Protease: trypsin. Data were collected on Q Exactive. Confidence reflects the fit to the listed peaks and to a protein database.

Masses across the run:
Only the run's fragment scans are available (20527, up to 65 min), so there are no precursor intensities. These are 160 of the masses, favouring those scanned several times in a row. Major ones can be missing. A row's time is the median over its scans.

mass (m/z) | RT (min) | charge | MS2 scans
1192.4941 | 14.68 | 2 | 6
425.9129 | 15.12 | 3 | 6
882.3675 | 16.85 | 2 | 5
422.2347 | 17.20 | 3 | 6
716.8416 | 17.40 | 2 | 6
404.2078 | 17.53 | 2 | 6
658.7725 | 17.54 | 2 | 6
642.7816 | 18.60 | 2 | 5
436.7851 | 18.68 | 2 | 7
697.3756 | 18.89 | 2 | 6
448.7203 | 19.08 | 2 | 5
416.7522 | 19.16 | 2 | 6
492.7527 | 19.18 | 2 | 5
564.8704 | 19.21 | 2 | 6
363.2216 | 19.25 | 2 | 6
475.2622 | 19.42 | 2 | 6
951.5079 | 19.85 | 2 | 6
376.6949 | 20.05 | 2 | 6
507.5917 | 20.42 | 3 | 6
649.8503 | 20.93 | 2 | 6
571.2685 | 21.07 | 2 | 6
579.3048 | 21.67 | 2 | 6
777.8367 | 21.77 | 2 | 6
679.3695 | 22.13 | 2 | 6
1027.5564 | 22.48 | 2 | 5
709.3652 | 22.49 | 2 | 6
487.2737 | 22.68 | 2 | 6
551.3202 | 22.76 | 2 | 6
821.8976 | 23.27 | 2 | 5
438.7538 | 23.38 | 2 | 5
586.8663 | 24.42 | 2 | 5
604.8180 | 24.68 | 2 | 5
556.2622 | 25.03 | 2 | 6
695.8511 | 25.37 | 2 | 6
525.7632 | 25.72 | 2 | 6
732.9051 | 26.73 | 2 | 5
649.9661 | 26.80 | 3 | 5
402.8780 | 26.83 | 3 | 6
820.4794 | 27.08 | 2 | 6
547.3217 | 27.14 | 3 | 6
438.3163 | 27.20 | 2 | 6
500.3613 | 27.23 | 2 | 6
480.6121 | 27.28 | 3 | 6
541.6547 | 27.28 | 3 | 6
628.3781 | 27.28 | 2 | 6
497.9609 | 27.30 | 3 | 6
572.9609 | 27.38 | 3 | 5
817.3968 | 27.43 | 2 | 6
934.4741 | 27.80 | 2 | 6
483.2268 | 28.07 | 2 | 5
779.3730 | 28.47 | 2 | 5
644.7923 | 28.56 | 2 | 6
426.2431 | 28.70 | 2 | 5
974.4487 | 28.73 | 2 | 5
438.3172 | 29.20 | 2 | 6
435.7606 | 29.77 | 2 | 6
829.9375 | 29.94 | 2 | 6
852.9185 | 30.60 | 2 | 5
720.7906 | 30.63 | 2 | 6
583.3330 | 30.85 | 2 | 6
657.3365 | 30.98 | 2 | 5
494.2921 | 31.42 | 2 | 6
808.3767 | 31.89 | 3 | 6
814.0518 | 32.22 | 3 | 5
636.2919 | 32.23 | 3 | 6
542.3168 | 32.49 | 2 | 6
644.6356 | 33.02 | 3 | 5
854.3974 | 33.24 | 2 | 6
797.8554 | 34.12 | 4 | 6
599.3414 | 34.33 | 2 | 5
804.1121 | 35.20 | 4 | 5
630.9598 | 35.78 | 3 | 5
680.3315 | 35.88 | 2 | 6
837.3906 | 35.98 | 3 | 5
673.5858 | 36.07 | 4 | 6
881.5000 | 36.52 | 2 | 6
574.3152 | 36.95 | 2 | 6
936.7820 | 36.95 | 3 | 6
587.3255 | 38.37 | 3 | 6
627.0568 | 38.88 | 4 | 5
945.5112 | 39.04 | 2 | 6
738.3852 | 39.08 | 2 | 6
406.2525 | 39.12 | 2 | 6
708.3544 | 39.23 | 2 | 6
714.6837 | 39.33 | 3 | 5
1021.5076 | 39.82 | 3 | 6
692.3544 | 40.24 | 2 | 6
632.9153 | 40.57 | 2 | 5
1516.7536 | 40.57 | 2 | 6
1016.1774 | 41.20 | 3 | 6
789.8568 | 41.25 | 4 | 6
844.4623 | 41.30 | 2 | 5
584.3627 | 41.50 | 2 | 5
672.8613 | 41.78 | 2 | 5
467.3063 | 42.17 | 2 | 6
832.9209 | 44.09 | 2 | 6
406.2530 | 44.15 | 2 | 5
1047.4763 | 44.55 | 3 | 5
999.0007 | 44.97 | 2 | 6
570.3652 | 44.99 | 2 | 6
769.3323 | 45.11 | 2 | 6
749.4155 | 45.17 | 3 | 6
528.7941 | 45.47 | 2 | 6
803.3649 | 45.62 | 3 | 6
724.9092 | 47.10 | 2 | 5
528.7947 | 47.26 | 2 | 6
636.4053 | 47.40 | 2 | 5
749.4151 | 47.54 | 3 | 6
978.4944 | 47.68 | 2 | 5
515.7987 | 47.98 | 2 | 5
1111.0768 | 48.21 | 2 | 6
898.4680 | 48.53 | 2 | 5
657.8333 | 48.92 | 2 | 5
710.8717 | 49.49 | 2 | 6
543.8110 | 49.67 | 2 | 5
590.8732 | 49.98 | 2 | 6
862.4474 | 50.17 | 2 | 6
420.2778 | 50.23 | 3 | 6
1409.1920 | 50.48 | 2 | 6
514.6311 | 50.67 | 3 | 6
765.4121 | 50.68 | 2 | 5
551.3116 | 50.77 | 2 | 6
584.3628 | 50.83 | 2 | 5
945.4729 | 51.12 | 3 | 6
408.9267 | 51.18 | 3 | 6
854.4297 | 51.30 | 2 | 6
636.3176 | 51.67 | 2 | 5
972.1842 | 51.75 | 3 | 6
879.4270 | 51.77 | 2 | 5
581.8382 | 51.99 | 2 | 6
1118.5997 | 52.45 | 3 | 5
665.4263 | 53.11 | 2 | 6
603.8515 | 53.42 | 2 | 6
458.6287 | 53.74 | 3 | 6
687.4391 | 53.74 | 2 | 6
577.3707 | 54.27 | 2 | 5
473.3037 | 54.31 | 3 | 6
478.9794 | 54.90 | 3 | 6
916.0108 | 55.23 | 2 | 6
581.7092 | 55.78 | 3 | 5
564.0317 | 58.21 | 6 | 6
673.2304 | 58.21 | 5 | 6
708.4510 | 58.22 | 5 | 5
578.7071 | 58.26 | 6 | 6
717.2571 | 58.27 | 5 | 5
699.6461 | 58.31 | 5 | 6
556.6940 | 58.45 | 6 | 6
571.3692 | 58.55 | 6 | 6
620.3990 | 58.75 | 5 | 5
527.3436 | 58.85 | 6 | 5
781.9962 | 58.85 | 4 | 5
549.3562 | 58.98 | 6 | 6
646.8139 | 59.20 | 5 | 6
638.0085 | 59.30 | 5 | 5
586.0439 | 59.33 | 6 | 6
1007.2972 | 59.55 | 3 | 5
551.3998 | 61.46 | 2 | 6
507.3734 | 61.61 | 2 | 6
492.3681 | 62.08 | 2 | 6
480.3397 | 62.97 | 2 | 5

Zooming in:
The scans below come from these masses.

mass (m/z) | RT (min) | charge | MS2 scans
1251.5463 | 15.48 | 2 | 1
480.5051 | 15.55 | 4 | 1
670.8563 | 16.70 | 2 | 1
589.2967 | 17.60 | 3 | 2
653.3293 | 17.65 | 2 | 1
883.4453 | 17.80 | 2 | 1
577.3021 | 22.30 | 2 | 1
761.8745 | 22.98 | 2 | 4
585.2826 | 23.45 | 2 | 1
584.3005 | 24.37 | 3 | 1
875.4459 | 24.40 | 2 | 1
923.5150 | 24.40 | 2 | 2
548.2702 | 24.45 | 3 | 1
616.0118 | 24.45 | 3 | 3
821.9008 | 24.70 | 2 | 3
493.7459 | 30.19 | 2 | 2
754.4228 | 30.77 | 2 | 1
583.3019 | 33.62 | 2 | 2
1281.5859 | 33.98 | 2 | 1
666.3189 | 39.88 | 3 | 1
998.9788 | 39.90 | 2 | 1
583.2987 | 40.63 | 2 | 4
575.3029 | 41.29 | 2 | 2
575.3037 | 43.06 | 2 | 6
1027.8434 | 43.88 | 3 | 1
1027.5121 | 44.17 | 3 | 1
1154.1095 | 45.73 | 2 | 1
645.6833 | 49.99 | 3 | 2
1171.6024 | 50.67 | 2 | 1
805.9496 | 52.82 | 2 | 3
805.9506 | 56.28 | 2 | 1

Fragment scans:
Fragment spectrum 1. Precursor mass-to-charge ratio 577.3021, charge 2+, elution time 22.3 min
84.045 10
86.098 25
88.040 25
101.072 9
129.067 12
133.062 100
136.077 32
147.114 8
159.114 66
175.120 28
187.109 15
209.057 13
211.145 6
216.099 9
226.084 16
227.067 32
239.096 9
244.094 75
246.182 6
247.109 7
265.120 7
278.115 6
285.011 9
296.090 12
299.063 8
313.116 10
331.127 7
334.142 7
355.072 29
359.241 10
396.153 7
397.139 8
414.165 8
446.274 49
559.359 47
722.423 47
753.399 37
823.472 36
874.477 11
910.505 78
Shortlist: {"DQSTYISAIR": "very high"}
Fragment assignments:
910.505,y8
244.094,b2
446.274,y4
559.359,y5
722.423,y6
823.472,y7
136.077,imm(Y)
227.067,b2-17
175.120,y1
88.040,a1
86.098,imm(L/I)
226.084,b2-18
359.241,y3
84.045,imm(Q-17)
313.116,b3-18
101.072,imm(Q)
216.099,a2
414.165,b4-18
331.127,b3
265.120,internal TY
247.109,internal TY-18

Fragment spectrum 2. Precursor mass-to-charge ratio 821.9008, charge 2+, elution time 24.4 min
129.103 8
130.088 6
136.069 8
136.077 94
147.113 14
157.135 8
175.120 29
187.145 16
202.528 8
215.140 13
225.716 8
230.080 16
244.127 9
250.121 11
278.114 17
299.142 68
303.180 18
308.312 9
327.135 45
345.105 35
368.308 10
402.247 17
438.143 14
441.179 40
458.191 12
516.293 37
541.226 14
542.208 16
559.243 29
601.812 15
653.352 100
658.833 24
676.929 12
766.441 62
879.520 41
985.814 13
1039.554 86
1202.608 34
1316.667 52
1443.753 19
Shortlist: {"YYNYC(+57.02)LIHNVQR": "very high"}
Fragment assignments:
653.352,y5
136.077,imm(Y)
1039.554,y8
299.142,a2
766.441,y6
1316.667,y10
327.135,b2
879.520,y7
441.179,b3
516.293,y4
1202.608,y9
175.120,y1
658.833,y10^2+
303.180,y2
402.247,y3
278.114,internal YN
601.812,y9^2+
438.143,internal NYC(+57.02)
250.121,internal YN-28

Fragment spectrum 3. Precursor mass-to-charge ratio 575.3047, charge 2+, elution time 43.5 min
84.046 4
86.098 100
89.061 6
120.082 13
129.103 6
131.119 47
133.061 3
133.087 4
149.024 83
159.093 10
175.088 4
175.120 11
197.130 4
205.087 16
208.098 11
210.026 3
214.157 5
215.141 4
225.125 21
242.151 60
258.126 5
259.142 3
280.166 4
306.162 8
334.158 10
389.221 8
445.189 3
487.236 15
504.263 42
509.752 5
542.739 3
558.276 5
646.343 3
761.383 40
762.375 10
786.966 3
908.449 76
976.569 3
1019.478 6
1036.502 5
Shortlist: {"LQFWAPMTR": "very high"}
Fragment assignments:
86.098,imm(L/I)
908.449,y7
242.151,b2
504.263,y4
761.383,y6
225.125,b2-17
487.236,y4-17
120.082,imm(F)
175.120,y1
159.093,imm(W)
334.158,internal FW
306.162,internal FW-28
389.221,b3
1019.478,y8-17
1036.502,y8
214.157,a2
509.752,y8-18^2+
258.126,internal WA
558.276,b4-17
84.046,imm(Q-17)
646.343,b5
259.142,y2-17

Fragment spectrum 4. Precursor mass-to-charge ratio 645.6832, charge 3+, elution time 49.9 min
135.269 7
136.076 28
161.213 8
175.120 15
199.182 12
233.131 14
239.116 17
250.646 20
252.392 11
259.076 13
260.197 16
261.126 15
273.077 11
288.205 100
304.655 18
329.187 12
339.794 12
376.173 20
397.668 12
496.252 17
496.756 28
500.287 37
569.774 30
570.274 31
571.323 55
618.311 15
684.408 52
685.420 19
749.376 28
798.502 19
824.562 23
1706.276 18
Shortlist: {"THHPYLLEM(+15.99)LLAPDIR": "very high"}
Fragment assignments:
288.205,y2
571.323,y5
684.408,y6
500.287,y4
570.274,b9^2+ iso1
569.774,b9^2+
136.076,imm(Y)
749.376,b6
376.173,b3
250.646,y4^2+
496.252,b8^2+
239.116,b2
175.120,y1
261.126,internal PY
233.131,internal PY-28

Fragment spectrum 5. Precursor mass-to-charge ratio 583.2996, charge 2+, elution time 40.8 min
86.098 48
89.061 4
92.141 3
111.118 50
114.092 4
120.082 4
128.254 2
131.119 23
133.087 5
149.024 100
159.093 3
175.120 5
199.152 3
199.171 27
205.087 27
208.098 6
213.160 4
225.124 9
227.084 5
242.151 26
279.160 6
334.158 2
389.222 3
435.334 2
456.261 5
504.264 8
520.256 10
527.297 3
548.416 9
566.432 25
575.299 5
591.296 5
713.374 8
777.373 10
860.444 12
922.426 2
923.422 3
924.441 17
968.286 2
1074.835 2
Against scan 3, the neutral mass is about 15.99 Da heavier. Shared peaks include that scan's b2, b3 and y1. Shifted by that mass: that scan's y4 to 520.256, y6 to 777.373, y7 to 924.441.
Shortlist: {"LQFWAPM(+15.99)TR": "very high"}
Fragment assignments:
86.098,imm(L/I)
242.151,b2
924.441,y7
860.444,y7-64
777.373,y6
520.256,y4
225.124,b2-17
713.374,y6-64
456.261,y4-64
575.299,b4
175.120,y1
591.296,y5
120.082,imm(F)
159.093,imm(W)
527.297,y5-64
389.222,b3

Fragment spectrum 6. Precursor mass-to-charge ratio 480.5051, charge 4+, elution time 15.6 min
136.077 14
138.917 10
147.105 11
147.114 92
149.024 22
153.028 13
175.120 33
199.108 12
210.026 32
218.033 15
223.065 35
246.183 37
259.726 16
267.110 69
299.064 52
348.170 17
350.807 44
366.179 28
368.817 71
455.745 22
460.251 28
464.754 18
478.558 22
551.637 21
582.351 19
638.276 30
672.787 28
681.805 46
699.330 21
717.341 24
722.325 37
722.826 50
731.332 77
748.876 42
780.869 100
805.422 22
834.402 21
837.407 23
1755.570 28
Shortlist: {"HEVQM(+15.99)DHRPESVVLVK": "very high"}
Fragment assignments:
780.869,b13^2+
147.114,y1
731.332,b12^2+
267.110,b2
722.826,b12-17^2+
681.805,b11^2+
246.183,y2
722.325,b12-18^2+
366.179,b3
837.407,b14^2+
551.637,y14^3+
582.351,y10^2+
348.170,b3-18

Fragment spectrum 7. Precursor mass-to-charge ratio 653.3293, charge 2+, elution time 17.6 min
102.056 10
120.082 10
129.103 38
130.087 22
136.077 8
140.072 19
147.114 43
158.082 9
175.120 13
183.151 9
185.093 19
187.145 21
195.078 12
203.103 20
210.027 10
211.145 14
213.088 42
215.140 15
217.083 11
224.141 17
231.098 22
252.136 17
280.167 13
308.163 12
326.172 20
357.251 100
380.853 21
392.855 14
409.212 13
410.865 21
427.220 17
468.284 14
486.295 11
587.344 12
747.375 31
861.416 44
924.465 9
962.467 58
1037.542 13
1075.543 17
Shortlist: {"ETLTNC(+57.02)TEPLK": "very high"}
Fragment assignments:
357.251,y3
962.467,y8
861.416,y7
147.114,y1
213.088,b2-18
129.103,y1-18
747.375,y6
231.098,b2
130.087,y1-17
187.145,internal TL-28
203.103,a2
326.172,b3-18
427.220,b4-18
1075.543,y9
215.140,internal TL
468.284,y4-18
211.145,internal PL
587.344,y5
486.295,y4
102.056,a1
183.151,internal PL-28

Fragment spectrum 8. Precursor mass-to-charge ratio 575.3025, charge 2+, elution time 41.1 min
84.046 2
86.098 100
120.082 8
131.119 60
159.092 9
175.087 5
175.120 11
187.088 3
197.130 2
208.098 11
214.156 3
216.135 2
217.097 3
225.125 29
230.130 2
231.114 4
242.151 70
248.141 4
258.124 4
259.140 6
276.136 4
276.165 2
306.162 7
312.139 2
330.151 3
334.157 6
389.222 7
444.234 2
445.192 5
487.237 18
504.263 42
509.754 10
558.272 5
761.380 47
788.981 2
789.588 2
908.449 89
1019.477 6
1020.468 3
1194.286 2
The same precursor as scan 3, but 2 min earlier. Shared peaks include that scan's b2, b3, y1, y4, y6 and y7.
Shortlist: {"LQFWAPMTR": "very high"}
Fragment assignments:
86.098,imm(L/I)
908.449,y7
242.151,b2
761.380,y6
504.263,y4
225.125,b2-17
487.237,y4-17
175.120,y1
509.754,y8-18^2+
159.092,imm(W)
120.082,imm(F)
389.222,b3
306.162,internal FW-28
334.157,internal FW
1019.477,y8-17
259.140,y2-17
558.272,b4-17
258.124,internal WA
248.141,internal QF-28
276.136,internal QF
330.151,internal PMT
214.156,a2
230.130,internal WA-28
276.165,y2
84.046,imm(Q-17)
312.139,internal PMT-18

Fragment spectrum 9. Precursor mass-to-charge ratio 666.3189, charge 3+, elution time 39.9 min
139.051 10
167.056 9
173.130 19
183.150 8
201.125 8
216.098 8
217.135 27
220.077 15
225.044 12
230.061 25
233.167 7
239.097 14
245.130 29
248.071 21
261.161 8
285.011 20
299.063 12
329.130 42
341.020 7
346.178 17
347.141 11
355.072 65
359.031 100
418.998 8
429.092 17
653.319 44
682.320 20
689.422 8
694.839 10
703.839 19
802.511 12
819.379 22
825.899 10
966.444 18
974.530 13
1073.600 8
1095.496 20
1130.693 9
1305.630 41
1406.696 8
Shortlist: {"C(+57.02)SVPFTPIEFHYENTR": "very high"}
Fragment assignments:
653.319,y10^2+
329.130,b3-18
1305.630,y10
245.130,internal PF
217.135,internal PF-28
230.061,b2-18
819.379,y6
248.071,b2
682.320,y5
1095.496,y8
703.839,y11^2+
966.444,y7
346.178,internal PFT
220.077,a2
347.141,b3
694.839,y11-18^2+
825.899,y13^2+
216.098,internal NT

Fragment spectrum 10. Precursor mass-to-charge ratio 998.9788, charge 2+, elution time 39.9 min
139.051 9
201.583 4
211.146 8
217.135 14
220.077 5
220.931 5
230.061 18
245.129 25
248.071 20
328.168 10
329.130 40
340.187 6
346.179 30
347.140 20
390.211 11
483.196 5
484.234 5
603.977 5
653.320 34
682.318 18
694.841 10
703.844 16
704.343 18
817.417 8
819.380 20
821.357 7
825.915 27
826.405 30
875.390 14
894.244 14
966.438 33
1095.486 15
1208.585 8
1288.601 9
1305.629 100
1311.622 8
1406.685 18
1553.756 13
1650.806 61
The same neutral mass as scan 9, at another charge and at about the same time. Shared peaks include scan 9's y5, y6, y7, y8, y10, y10^2+, y11^2+ and y13^2+.
Shortlist: {"C(+57.02)SVPFTPIEFHYENTR": "very high"}
Fragment assignments:
1305.629,y10
1650.806,y13
329.130,b3-18
653.320,y10^2+
966.438,y7
346.179,internal PFT
825.915,y13^2+
245.129,internal PF
819.380,y6
248.071,b2
347.140,b3
1406.685,y11
682.318,y5
230.061,b2-18
704.343,y11^2+ iso1
703.844,y11^2+
1095.486,y8
217.135,internal PF-28
1553.756,y12
390.211,y3
328.168,internal PFT-18
694.841,y11-18^2+
1288.601,y10-17
1208.585,y9
211.146,internal PI
340.187,internal PIE
220.077,a2

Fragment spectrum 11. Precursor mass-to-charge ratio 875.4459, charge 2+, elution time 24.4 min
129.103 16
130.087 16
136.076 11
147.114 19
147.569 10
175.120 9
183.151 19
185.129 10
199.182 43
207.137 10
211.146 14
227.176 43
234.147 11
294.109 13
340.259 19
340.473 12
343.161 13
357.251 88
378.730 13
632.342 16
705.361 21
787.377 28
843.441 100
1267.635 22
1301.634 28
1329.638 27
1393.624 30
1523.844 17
Shortlist: {"RPM(+15.99)ASEVPYASGMPIK": "high"}
Fragment assignments:
843.441,precursor-64^2+
357.251,y3
1393.624,b13
787.377,b7
147.114,y1
130.087,y1-17
129.103,y1-18
632.342,y6
136.076,imm(Y)

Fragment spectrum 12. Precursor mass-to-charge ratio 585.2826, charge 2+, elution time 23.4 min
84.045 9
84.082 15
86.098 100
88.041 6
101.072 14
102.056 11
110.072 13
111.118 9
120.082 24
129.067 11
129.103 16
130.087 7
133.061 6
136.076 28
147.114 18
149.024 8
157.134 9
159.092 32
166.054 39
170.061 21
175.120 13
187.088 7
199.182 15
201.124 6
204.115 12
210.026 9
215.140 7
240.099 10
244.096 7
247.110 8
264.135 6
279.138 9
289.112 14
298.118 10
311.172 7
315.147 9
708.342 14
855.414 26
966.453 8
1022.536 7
Shortlist: {"WQFYQNQR": "moderate"}
Fragment assignments:
159.092,imm(W)
136.076,imm(Y)
855.414,y6
120.082,imm(F)
101.072,imm(Q)
708.342,y5
175.120,y1
298.118,b2-17
84.045,imm(Q-17)
315.147,b2
966.453,y7-17

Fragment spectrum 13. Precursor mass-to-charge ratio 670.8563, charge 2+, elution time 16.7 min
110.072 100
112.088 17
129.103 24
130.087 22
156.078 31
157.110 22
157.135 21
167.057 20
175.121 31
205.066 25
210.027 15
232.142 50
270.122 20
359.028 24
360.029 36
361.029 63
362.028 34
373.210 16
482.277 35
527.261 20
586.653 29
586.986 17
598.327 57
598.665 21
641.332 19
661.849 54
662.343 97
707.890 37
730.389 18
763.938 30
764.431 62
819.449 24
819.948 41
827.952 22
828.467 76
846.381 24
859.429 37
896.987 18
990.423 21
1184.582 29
Shortlist: {"RPLDEAVAGAEGR": "high"}
Fragment assignments:
662.343,precursor-17^2+
661.849,precursor-18^2+
232.142,y2
859.429,y9
482.277,b4
175.121,y1
1184.582,y12
157.110,y1-18
641.332,y7-18
730.389,y8
112.088,imm(R-17)

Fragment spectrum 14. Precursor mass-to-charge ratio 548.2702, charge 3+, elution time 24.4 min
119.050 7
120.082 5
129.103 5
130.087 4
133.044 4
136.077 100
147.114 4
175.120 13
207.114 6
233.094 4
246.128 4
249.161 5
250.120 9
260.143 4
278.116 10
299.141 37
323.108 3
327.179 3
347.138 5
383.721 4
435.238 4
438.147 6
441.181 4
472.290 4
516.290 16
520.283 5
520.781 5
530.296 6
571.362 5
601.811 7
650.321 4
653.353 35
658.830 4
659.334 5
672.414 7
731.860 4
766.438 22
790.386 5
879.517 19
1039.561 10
Same neutral mass as scan 2, in a different charge state and at about the same time. Recurring here: scan 2's y1, y4, y5, y6, y7, y8, y9^2+ and y10^2+.
Shortlist: {"YYNYC(+57.02)LIHNVQR": "very high"}
Fragment assignments:
136.077,imm(Y)
299.141,a2
653.353,y5
766.438,y6
879.517,y7
516.290,y4
175.120,y1
1039.561,y8
278.116,internal YN
250.120,internal YN-28
601.811,y9^2+
438.147,internal NYC(+57.02)
520.781,y8^2+ iso1
520.283,y8^2+
659.334,y10^2+ iso1
658.830,y10^2+
731.860,y11-17^2+
441.181,b3
383.721,y6^2+
650.321,y10-17^2+
133.044,imm(C(cam))
327.179,y5^2+

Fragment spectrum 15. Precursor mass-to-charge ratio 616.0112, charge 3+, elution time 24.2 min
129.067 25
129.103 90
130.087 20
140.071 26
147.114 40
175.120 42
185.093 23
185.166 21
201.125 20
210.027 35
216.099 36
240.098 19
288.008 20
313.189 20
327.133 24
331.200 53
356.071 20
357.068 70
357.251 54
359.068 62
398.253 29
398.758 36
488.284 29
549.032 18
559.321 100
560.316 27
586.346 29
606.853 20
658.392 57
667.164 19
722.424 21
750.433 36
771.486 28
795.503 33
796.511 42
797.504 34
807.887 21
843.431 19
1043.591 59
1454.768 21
Shortlist: {"SGTTGVATKGGGTLVAEAIR": "high"}
Fragment assignments:
559.321,y5
1043.591,y11
658.392,y6
175.120,y1
750.433,y16^2+
216.099,internal GGT
586.346,y12^2+
488.284,y4
771.486,y7
843.431,b10-17

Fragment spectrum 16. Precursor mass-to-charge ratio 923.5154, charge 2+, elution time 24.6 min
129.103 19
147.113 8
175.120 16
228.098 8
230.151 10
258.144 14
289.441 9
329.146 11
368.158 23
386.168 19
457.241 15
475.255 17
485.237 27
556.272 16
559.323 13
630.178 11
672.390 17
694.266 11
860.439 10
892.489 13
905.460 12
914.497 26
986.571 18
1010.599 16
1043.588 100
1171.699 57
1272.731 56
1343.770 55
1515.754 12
The same neutral mass as scan 15, in a different charge state and at about the same time. The peaks in common include that scan's y1, y5 and y11.
Shortlist: {"SGTTGVATKGGGTLVAEAIR": "high"}
Fragment assignments:
1043.588,y11
1272.731,y13
1343.770,y14
485.237,b6-18
914.497,precursor-18^2+
386.168,b5-18
986.571,y10
672.390,y14^2+
175.120,y1
556.272,b7-18
258.144,internal TGV
559.323,y5
329.146,b4-18
230.151,internal TK
228.098,b3-18

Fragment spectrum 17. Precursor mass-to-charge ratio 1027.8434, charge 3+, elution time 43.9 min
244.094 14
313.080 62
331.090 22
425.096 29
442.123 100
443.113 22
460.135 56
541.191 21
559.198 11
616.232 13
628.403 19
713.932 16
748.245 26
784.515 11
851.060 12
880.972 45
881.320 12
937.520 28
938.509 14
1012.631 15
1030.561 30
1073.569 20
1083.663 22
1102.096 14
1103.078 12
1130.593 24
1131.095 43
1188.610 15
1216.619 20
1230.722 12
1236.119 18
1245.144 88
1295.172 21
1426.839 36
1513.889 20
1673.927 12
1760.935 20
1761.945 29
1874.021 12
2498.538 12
Shortlist: {"SGGNEAGGDGGYGQISC(+57.02)SPVFAVERPIALSK with an M+1 precursor": "high"}
Fragment assignments:
880.972,y16^2+
1131.095,y21-18^2+
1426.839,y13
1761.945,y16 iso1
937.520,y17^2+
1083.663,y10
1513.889,y14
1760.935,y16
628.403,y6
713.932,y13^2+
1012.631,y9
1874.021,y17
1230.722,y11
1673.927,y15
1103.078,y20-17^2+
784.515,y7

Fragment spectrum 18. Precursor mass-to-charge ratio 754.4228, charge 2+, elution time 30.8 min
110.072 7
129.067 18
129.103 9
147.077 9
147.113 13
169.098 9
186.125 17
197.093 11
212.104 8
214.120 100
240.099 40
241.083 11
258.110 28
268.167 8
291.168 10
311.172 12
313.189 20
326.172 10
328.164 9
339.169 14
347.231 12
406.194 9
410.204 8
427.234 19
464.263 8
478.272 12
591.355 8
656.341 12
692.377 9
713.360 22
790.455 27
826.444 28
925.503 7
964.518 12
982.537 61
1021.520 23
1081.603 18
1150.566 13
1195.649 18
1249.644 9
Shortlist: {"VNVNVGVLGHIDSGK": "very high"}
Fragment assignments:
214.120,b2
982.537,y10
826.444,y8
713.360,y7
313.189,b3
427.234,b4
1081.603,y11
1195.649,y12
186.125,a2
147.113,y1
656.341,y6
964.518,y10-18
197.093,b2-17
291.168,y3
406.194,y4
129.103,y1-18
328.164,internal NVN
410.204,b4-17
110.072,imm(H)

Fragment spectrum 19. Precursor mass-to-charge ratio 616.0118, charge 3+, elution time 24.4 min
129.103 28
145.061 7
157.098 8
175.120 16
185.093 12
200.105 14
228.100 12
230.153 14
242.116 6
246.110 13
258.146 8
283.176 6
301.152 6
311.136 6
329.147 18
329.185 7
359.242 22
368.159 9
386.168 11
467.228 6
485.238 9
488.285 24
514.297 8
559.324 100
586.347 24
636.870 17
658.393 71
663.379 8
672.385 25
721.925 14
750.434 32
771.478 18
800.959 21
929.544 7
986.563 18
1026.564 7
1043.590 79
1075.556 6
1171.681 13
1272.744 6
Same precursor as scan 15 and at about the same time. Shared peaks include that scan's y1, y4, y5, y6, y7, y11, y12^2+ and y16^2+.
Shortlist: {"SGTTGVATKGGGTLVAEAIR": "very high"}
Fragment assignments:
559.324,y5
1043.590,y11
658.393,y6
750.434,y16^2+
129.103,internal GV-28
672.385,y14^2+
488.285,y4
586.347,y12^2+
359.242,y3
800.959,y17^2+
771.478,y7
986.563,y10
329.147,b4-18
636.870,y13^2+
175.120,y1
721.925,y15^2+
230.153,internal TK
246.110,b3
1171.681,y12
228.100,b3-18
386.168,b5-18
485.238,b6-18
663.379,y14-18^2+
157.098,internal GV
258.146,internal TGV
329.185,internal TGVA
1026.564,y11-17
929.544,y9
145.061,b2
1272.744,y13

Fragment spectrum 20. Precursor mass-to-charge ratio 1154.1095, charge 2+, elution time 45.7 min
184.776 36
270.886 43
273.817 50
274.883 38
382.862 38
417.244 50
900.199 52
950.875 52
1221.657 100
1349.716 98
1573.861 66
Shortlist: {"QVVSSSEQLQSYQAEIIELR": "low"}
Fragment assignments:
1221.657,y10
1349.716,y11
417.244,y3

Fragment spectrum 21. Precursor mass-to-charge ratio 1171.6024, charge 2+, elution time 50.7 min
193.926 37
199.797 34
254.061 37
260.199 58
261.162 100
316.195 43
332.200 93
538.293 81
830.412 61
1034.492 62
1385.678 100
Shortlist: {"IFAVGGQNGLGGLDNVEYYDIK": "low"}
Fragment assignments:
261.162,b2
1385.678,y12
332.200,b3
538.293,y4
260.199,y2

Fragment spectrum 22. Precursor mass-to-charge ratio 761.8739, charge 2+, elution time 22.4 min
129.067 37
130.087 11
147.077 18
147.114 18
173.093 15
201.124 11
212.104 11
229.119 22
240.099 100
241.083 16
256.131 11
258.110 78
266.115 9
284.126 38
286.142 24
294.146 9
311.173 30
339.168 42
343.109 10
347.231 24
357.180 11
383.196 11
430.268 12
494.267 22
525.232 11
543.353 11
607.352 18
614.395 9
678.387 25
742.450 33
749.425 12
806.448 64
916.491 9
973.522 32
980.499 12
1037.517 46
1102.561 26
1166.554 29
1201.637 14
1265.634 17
Shortlist: {"QEVGEASC(+57.02)SSRKGK": "low", "QVEGEASC(+57.02)SSRKGK": "very low"}
The order of two neighbouring residues is in doubt.
Fragment assignments for the first candidate:
240.099,b2-18
258.110,b2
339.168,b3-18
1166.554,y11
286.142,internal EVG
147.114,y1
1265.634,y12
241.083,b2-17
980.499,y9
525.232,b5-18
357.180,b3
130.087,y1-17

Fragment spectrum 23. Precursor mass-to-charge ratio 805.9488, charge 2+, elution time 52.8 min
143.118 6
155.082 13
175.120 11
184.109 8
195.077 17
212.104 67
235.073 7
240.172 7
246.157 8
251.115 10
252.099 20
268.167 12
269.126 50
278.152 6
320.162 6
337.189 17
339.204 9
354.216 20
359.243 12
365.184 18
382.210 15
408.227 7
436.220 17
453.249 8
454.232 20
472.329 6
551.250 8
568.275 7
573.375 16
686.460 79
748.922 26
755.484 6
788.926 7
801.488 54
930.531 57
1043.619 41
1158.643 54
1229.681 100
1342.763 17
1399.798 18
Shortlist: {"NPGIADIEDLTLLAR": "very high"}
Fragment assignments:
1229.681,y11
686.460,y6
212.104,b2
930.531,y8
1158.643,y10
801.488,y7
269.126,b3
1043.619,y9
748.922,y14^2+
252.099,b3-17
354.216,a4
454.232,internal PGIAD
1399.798,y13
365.184,b4-17
1342.763,y12
195.077,b2-17
436.220,b5-17
573.375,y5
382.210,b4
155.082,internal PG
268.167,internal PGI
359.243,y3
175.120,y1
251.115,b3-18
339.204,internal PGIA
184.109,a2
453.249,b5
246.157,y2
551.250,b6-17
568.275,b6
472.329,y4

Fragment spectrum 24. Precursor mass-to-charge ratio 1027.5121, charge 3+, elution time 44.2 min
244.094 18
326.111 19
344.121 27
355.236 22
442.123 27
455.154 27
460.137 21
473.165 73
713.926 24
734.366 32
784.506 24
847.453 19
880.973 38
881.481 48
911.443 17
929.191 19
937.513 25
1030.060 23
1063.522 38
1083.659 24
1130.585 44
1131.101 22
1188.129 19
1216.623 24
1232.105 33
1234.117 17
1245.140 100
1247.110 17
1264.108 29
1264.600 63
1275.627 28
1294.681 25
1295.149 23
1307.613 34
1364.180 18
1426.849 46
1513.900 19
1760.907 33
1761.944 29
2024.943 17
Shortlist: {"SGGNEAGGDGGYGQISC(+57.02)SPVFAVERPIALSK": "low"}
Fragment assignments:
881.481,y16^2+ iso1
1426.849,y13
880.973,y16^2+
1760.907,y16
937.513,y17^2+
1083.659,y10
784.506,y7
713.926,y13^2+
1030.060,y19^2+
1131.101,y21-18^2+
1513.900,y14

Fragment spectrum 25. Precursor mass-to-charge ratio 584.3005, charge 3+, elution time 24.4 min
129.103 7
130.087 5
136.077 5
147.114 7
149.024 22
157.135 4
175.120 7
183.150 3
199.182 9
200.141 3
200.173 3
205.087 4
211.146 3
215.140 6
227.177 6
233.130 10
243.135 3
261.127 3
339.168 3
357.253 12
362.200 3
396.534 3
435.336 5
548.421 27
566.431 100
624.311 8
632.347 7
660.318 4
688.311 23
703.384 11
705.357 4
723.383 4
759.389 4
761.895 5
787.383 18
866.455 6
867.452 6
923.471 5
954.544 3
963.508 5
Shortlist: {"RPM(+15.99)ASEVPYASGMPIK with an M+1 precursor": "high"}
Fragment assignments:
688.311,b6
787.383,b7
357.253,y3
703.384,y7
624.311,b6-64
147.114,y1
632.347,y6
129.103,y1-18
867.452,y8 iso1
866.455,y8
963.508,y9
136.077,imm(Y)
130.087,y1-17
759.389,a7
723.383,b7-64
660.318,a6

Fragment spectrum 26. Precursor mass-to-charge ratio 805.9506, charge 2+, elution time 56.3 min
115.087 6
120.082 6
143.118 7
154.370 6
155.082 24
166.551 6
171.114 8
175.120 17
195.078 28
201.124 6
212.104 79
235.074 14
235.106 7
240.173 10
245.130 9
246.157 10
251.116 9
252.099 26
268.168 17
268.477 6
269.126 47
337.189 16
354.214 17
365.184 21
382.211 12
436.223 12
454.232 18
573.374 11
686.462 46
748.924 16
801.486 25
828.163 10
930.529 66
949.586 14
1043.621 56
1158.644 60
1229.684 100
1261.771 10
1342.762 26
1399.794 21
Same precursor as scan 23, but 3 min later. The peaks in common include that scan's y7, y8, y9, y10, y11, y12, y13 and y14^2+.
Shortlist: {"NPGIADIEDLTLLAR": "very high"}
Fragment assignments:
1229.684,y11
212.104,b2
930.529,y8
1158.644,y10
1043.621,y9
269.126,b3
686.462,y6
195.078,b2-17
252.099,b3-17
1342.762,y12
801.486,y7
155.082,internal PG
1399.794,y13
365.184,b4-17
454.232,internal PGIAD
354.214,a4
268.168,internal PGI
175.120,y1
748.924,y14^2+
436.223,b5-17
382.211,b4
573.374,y5
246.157,y2
251.116,b3-18
171.114,internal GI
143.118,internal GI-28

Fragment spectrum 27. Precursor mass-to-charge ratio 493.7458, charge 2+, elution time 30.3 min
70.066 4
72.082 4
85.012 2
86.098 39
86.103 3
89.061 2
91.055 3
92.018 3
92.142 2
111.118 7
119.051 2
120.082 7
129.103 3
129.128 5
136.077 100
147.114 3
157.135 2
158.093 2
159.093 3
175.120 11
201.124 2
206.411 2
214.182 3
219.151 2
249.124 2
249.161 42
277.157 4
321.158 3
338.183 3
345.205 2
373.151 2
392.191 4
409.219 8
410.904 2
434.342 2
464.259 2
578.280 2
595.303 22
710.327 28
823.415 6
Shortlist: {"YLDWAYR": "very high"}
Fragment assignments:
136.077,imm(Y)
249.161,a2
86.098,imm(L/I)
710.327,y5
595.303,y4
175.120,y1
409.219,y3
823.415,y6
277.157,b2
392.191,y3-17
159.093,imm(W)
321.158,y2-17
338.183,y2
578.280,y4-17
373.151,internal DWA
158.093,y1-17

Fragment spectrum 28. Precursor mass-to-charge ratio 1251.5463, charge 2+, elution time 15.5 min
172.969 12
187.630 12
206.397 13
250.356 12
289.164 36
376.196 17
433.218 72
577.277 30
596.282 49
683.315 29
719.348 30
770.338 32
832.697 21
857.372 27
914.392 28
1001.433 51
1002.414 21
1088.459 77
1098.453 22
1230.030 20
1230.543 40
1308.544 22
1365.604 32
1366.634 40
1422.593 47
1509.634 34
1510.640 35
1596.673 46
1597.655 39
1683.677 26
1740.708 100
Shortlist: none found

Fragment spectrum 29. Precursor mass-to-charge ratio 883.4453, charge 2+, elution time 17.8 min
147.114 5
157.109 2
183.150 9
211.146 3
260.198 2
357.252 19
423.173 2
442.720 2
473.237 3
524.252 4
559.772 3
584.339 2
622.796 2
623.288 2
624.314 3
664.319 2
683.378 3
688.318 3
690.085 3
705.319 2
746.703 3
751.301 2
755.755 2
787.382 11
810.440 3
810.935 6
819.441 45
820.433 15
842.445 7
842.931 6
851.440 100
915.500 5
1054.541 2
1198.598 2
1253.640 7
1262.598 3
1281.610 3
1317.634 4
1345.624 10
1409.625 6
Relative to scan 11, this peptide measures about 16.00 Da heavier. Shared peaks include that scan's b7, y1 and y3. Moved by the same mass: scan 11's b13 to 1409.625.
Shortlist: {"RPM(+15.99)ASEVPYASGM(+15.99)PIK": "very high"}
Fragment assignments:
851.440,precursor-64^2+
357.252,y3
820.433,b8-64
787.382,b7
1345.624,b13-64
1409.625,b13
147.114,y1
915.500,y9-64
524.252,b9^2+
624.314,b6-64
559.772,b10^2+
1262.598,b12
688.318,b6
1054.541,b10-64
622.796,b12-18^2+
1198.598,b12-64
442.720,b8^2+
705.319,b13^2+
260.198,y2
623.288,b12-17^2+

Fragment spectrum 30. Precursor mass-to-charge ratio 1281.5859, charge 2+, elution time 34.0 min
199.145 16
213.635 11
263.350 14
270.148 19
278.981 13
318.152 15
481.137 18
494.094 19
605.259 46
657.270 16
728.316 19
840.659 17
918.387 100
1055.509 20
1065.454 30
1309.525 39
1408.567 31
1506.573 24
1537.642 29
Shortlist: {"VVVPATEEEAEVDEFPTDGEEDR": "high"}
Fragment assignments:
918.387,y8
605.259,y5
1309.525,y11
1065.454,y9
1537.642,y13
270.148,internal PAT
199.145,b2

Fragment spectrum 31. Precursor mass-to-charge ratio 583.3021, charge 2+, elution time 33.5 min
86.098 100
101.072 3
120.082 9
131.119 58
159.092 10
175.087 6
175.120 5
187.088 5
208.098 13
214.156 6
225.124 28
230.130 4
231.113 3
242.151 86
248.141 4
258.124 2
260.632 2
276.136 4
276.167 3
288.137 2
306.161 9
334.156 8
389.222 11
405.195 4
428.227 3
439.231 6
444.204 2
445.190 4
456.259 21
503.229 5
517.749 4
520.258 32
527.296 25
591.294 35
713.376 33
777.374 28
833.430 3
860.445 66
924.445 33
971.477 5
Same precursor as scan 5, but 7 min earlier. The peaks in common include scan 5's b2, b3, y1, y4, y5, y6 and y7.
Shortlist: {"LQFWAPM(+15.99)TR": "very high"}
Fragment assignments:
86.098,imm(L/I)
242.151,b2
860.445,y7-64
591.294,y5
924.445,y7
713.376,y6-64
520.258,y4
225.124,b2-17
777.374,y6
527.296,y5-64
456.259,y4-64
389.222,b3
159.092,imm(W)
306.161,internal FW-28
120.082,imm(F)
334.156,internal FW
214.156,a2
175.120,y1
503.229,y4-17
405.195,y3-18
517.749,y8-18^2+
276.136,internal QF
248.141,internal QF-28
230.130,internal WA-28
101.072,imm(Q)
276.167,y2
260.632,y4^2+
258.124,internal WA

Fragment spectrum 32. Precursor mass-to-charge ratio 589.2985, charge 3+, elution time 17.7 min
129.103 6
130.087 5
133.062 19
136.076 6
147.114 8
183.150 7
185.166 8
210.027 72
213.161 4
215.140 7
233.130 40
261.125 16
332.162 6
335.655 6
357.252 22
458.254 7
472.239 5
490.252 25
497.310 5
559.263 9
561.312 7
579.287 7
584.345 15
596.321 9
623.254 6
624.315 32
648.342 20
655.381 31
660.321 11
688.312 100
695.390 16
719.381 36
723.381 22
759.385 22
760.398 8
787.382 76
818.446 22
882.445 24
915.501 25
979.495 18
Same neutral mass as scan 29, in a different charge state and at about the same time. Recurring here: that scan's b6, b7, y1 and y3.
Shortlist: {"RPM(+15.99)ASEVPYASGM(+15.99)PIK": "very high"}
Fragment assignments:
688.312,b6
787.382,b7
233.130,internal PY-28
719.381,y7
624.315,b6-64
655.381,y7-64
915.501,y9-64
490.252,y9^2+
882.445,y8
759.385,a7
723.381,b7-64
357.252,y3
818.446,y8-64
648.342,y6
979.495,y9
261.125,internal PY
584.345,y6-64
660.321,a6
147.114,y1
458.254,y9-64^2+
561.312,y5
136.076,imm(Y)
332.162,internal PYA
129.103,y1-18
623.254,internal PYASGM(+15.99)
335.655,b6-18^2+
472.239,b4
497.310,y5-64
130.087,y1-17

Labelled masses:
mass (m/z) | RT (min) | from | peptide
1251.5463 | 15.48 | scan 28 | no label
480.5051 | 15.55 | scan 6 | HEVQM(+15.99)DHRPESVVLVK
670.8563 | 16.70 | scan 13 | RPLDEAVAGAEGR
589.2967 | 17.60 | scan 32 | RPM(+15.99)ASEVPYASGM(+15.99)PIK
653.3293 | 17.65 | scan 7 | ETLTNC(+57.02)TEPLK
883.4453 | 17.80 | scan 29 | RPM(+15.99)ASEVPYASGM(+15.99)PIK
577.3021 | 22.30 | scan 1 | DQSTYISAIR
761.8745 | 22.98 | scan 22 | QEVGEASC(+57.02)SSRKGK (only a guess)
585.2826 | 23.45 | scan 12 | WQFYQNQR (uncertain)
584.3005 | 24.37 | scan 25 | RPM(+15.99)ASEVPYASGMPIK with an M+1 precursor
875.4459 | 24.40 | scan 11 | RPM(+15.99)ASEVPYASGMPIK
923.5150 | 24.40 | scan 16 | SGTTGVATKGGGTLVAEAIR
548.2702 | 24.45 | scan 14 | YYNYC(+57.02)LIHNVQR
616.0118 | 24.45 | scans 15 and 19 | SGTTGVATKGGGTLVAEAIR
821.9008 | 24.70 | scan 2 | YYNYC(+57.02)LIHNVQR
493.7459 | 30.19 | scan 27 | YLDWAYR
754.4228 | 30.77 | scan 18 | VNVNVGVLGHIDSGK
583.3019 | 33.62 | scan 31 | LQFWAPM(+15.99)TR
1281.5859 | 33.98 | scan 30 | VVVPATEEEAEVDEFPTDGEEDR
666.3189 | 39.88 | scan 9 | C(+57.02)SVPFTPIEFHYENTR
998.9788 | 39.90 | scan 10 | C(+57.02)SVPFTPIEFHYENTR
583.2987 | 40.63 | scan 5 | LQFWAPM(+15.99)TR
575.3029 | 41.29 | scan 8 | LQFWAPMTR
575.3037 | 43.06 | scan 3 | LQFWAPMTR
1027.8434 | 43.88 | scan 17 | SGGNEAGGDGGYGQISC(+57.02)SPVFAVERPIALSK with an M+1 precursor
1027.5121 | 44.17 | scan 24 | SGGNEAGGDGGYGQISC(+57.02)SPVFAVERPIALSK (uncertain)
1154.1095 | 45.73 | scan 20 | QVVSSSEQLQSYQAEIIELR (uncertain)
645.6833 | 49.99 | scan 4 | THHPYLLEM(+15.99)LLAPDIR
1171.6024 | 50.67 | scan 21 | IFAVGGQNGLGGLDNVEYYDIK (uncertain)
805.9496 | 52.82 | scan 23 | NPGIADIEDLTLLAR
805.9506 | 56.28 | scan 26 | NPGIADIEDLTLLAR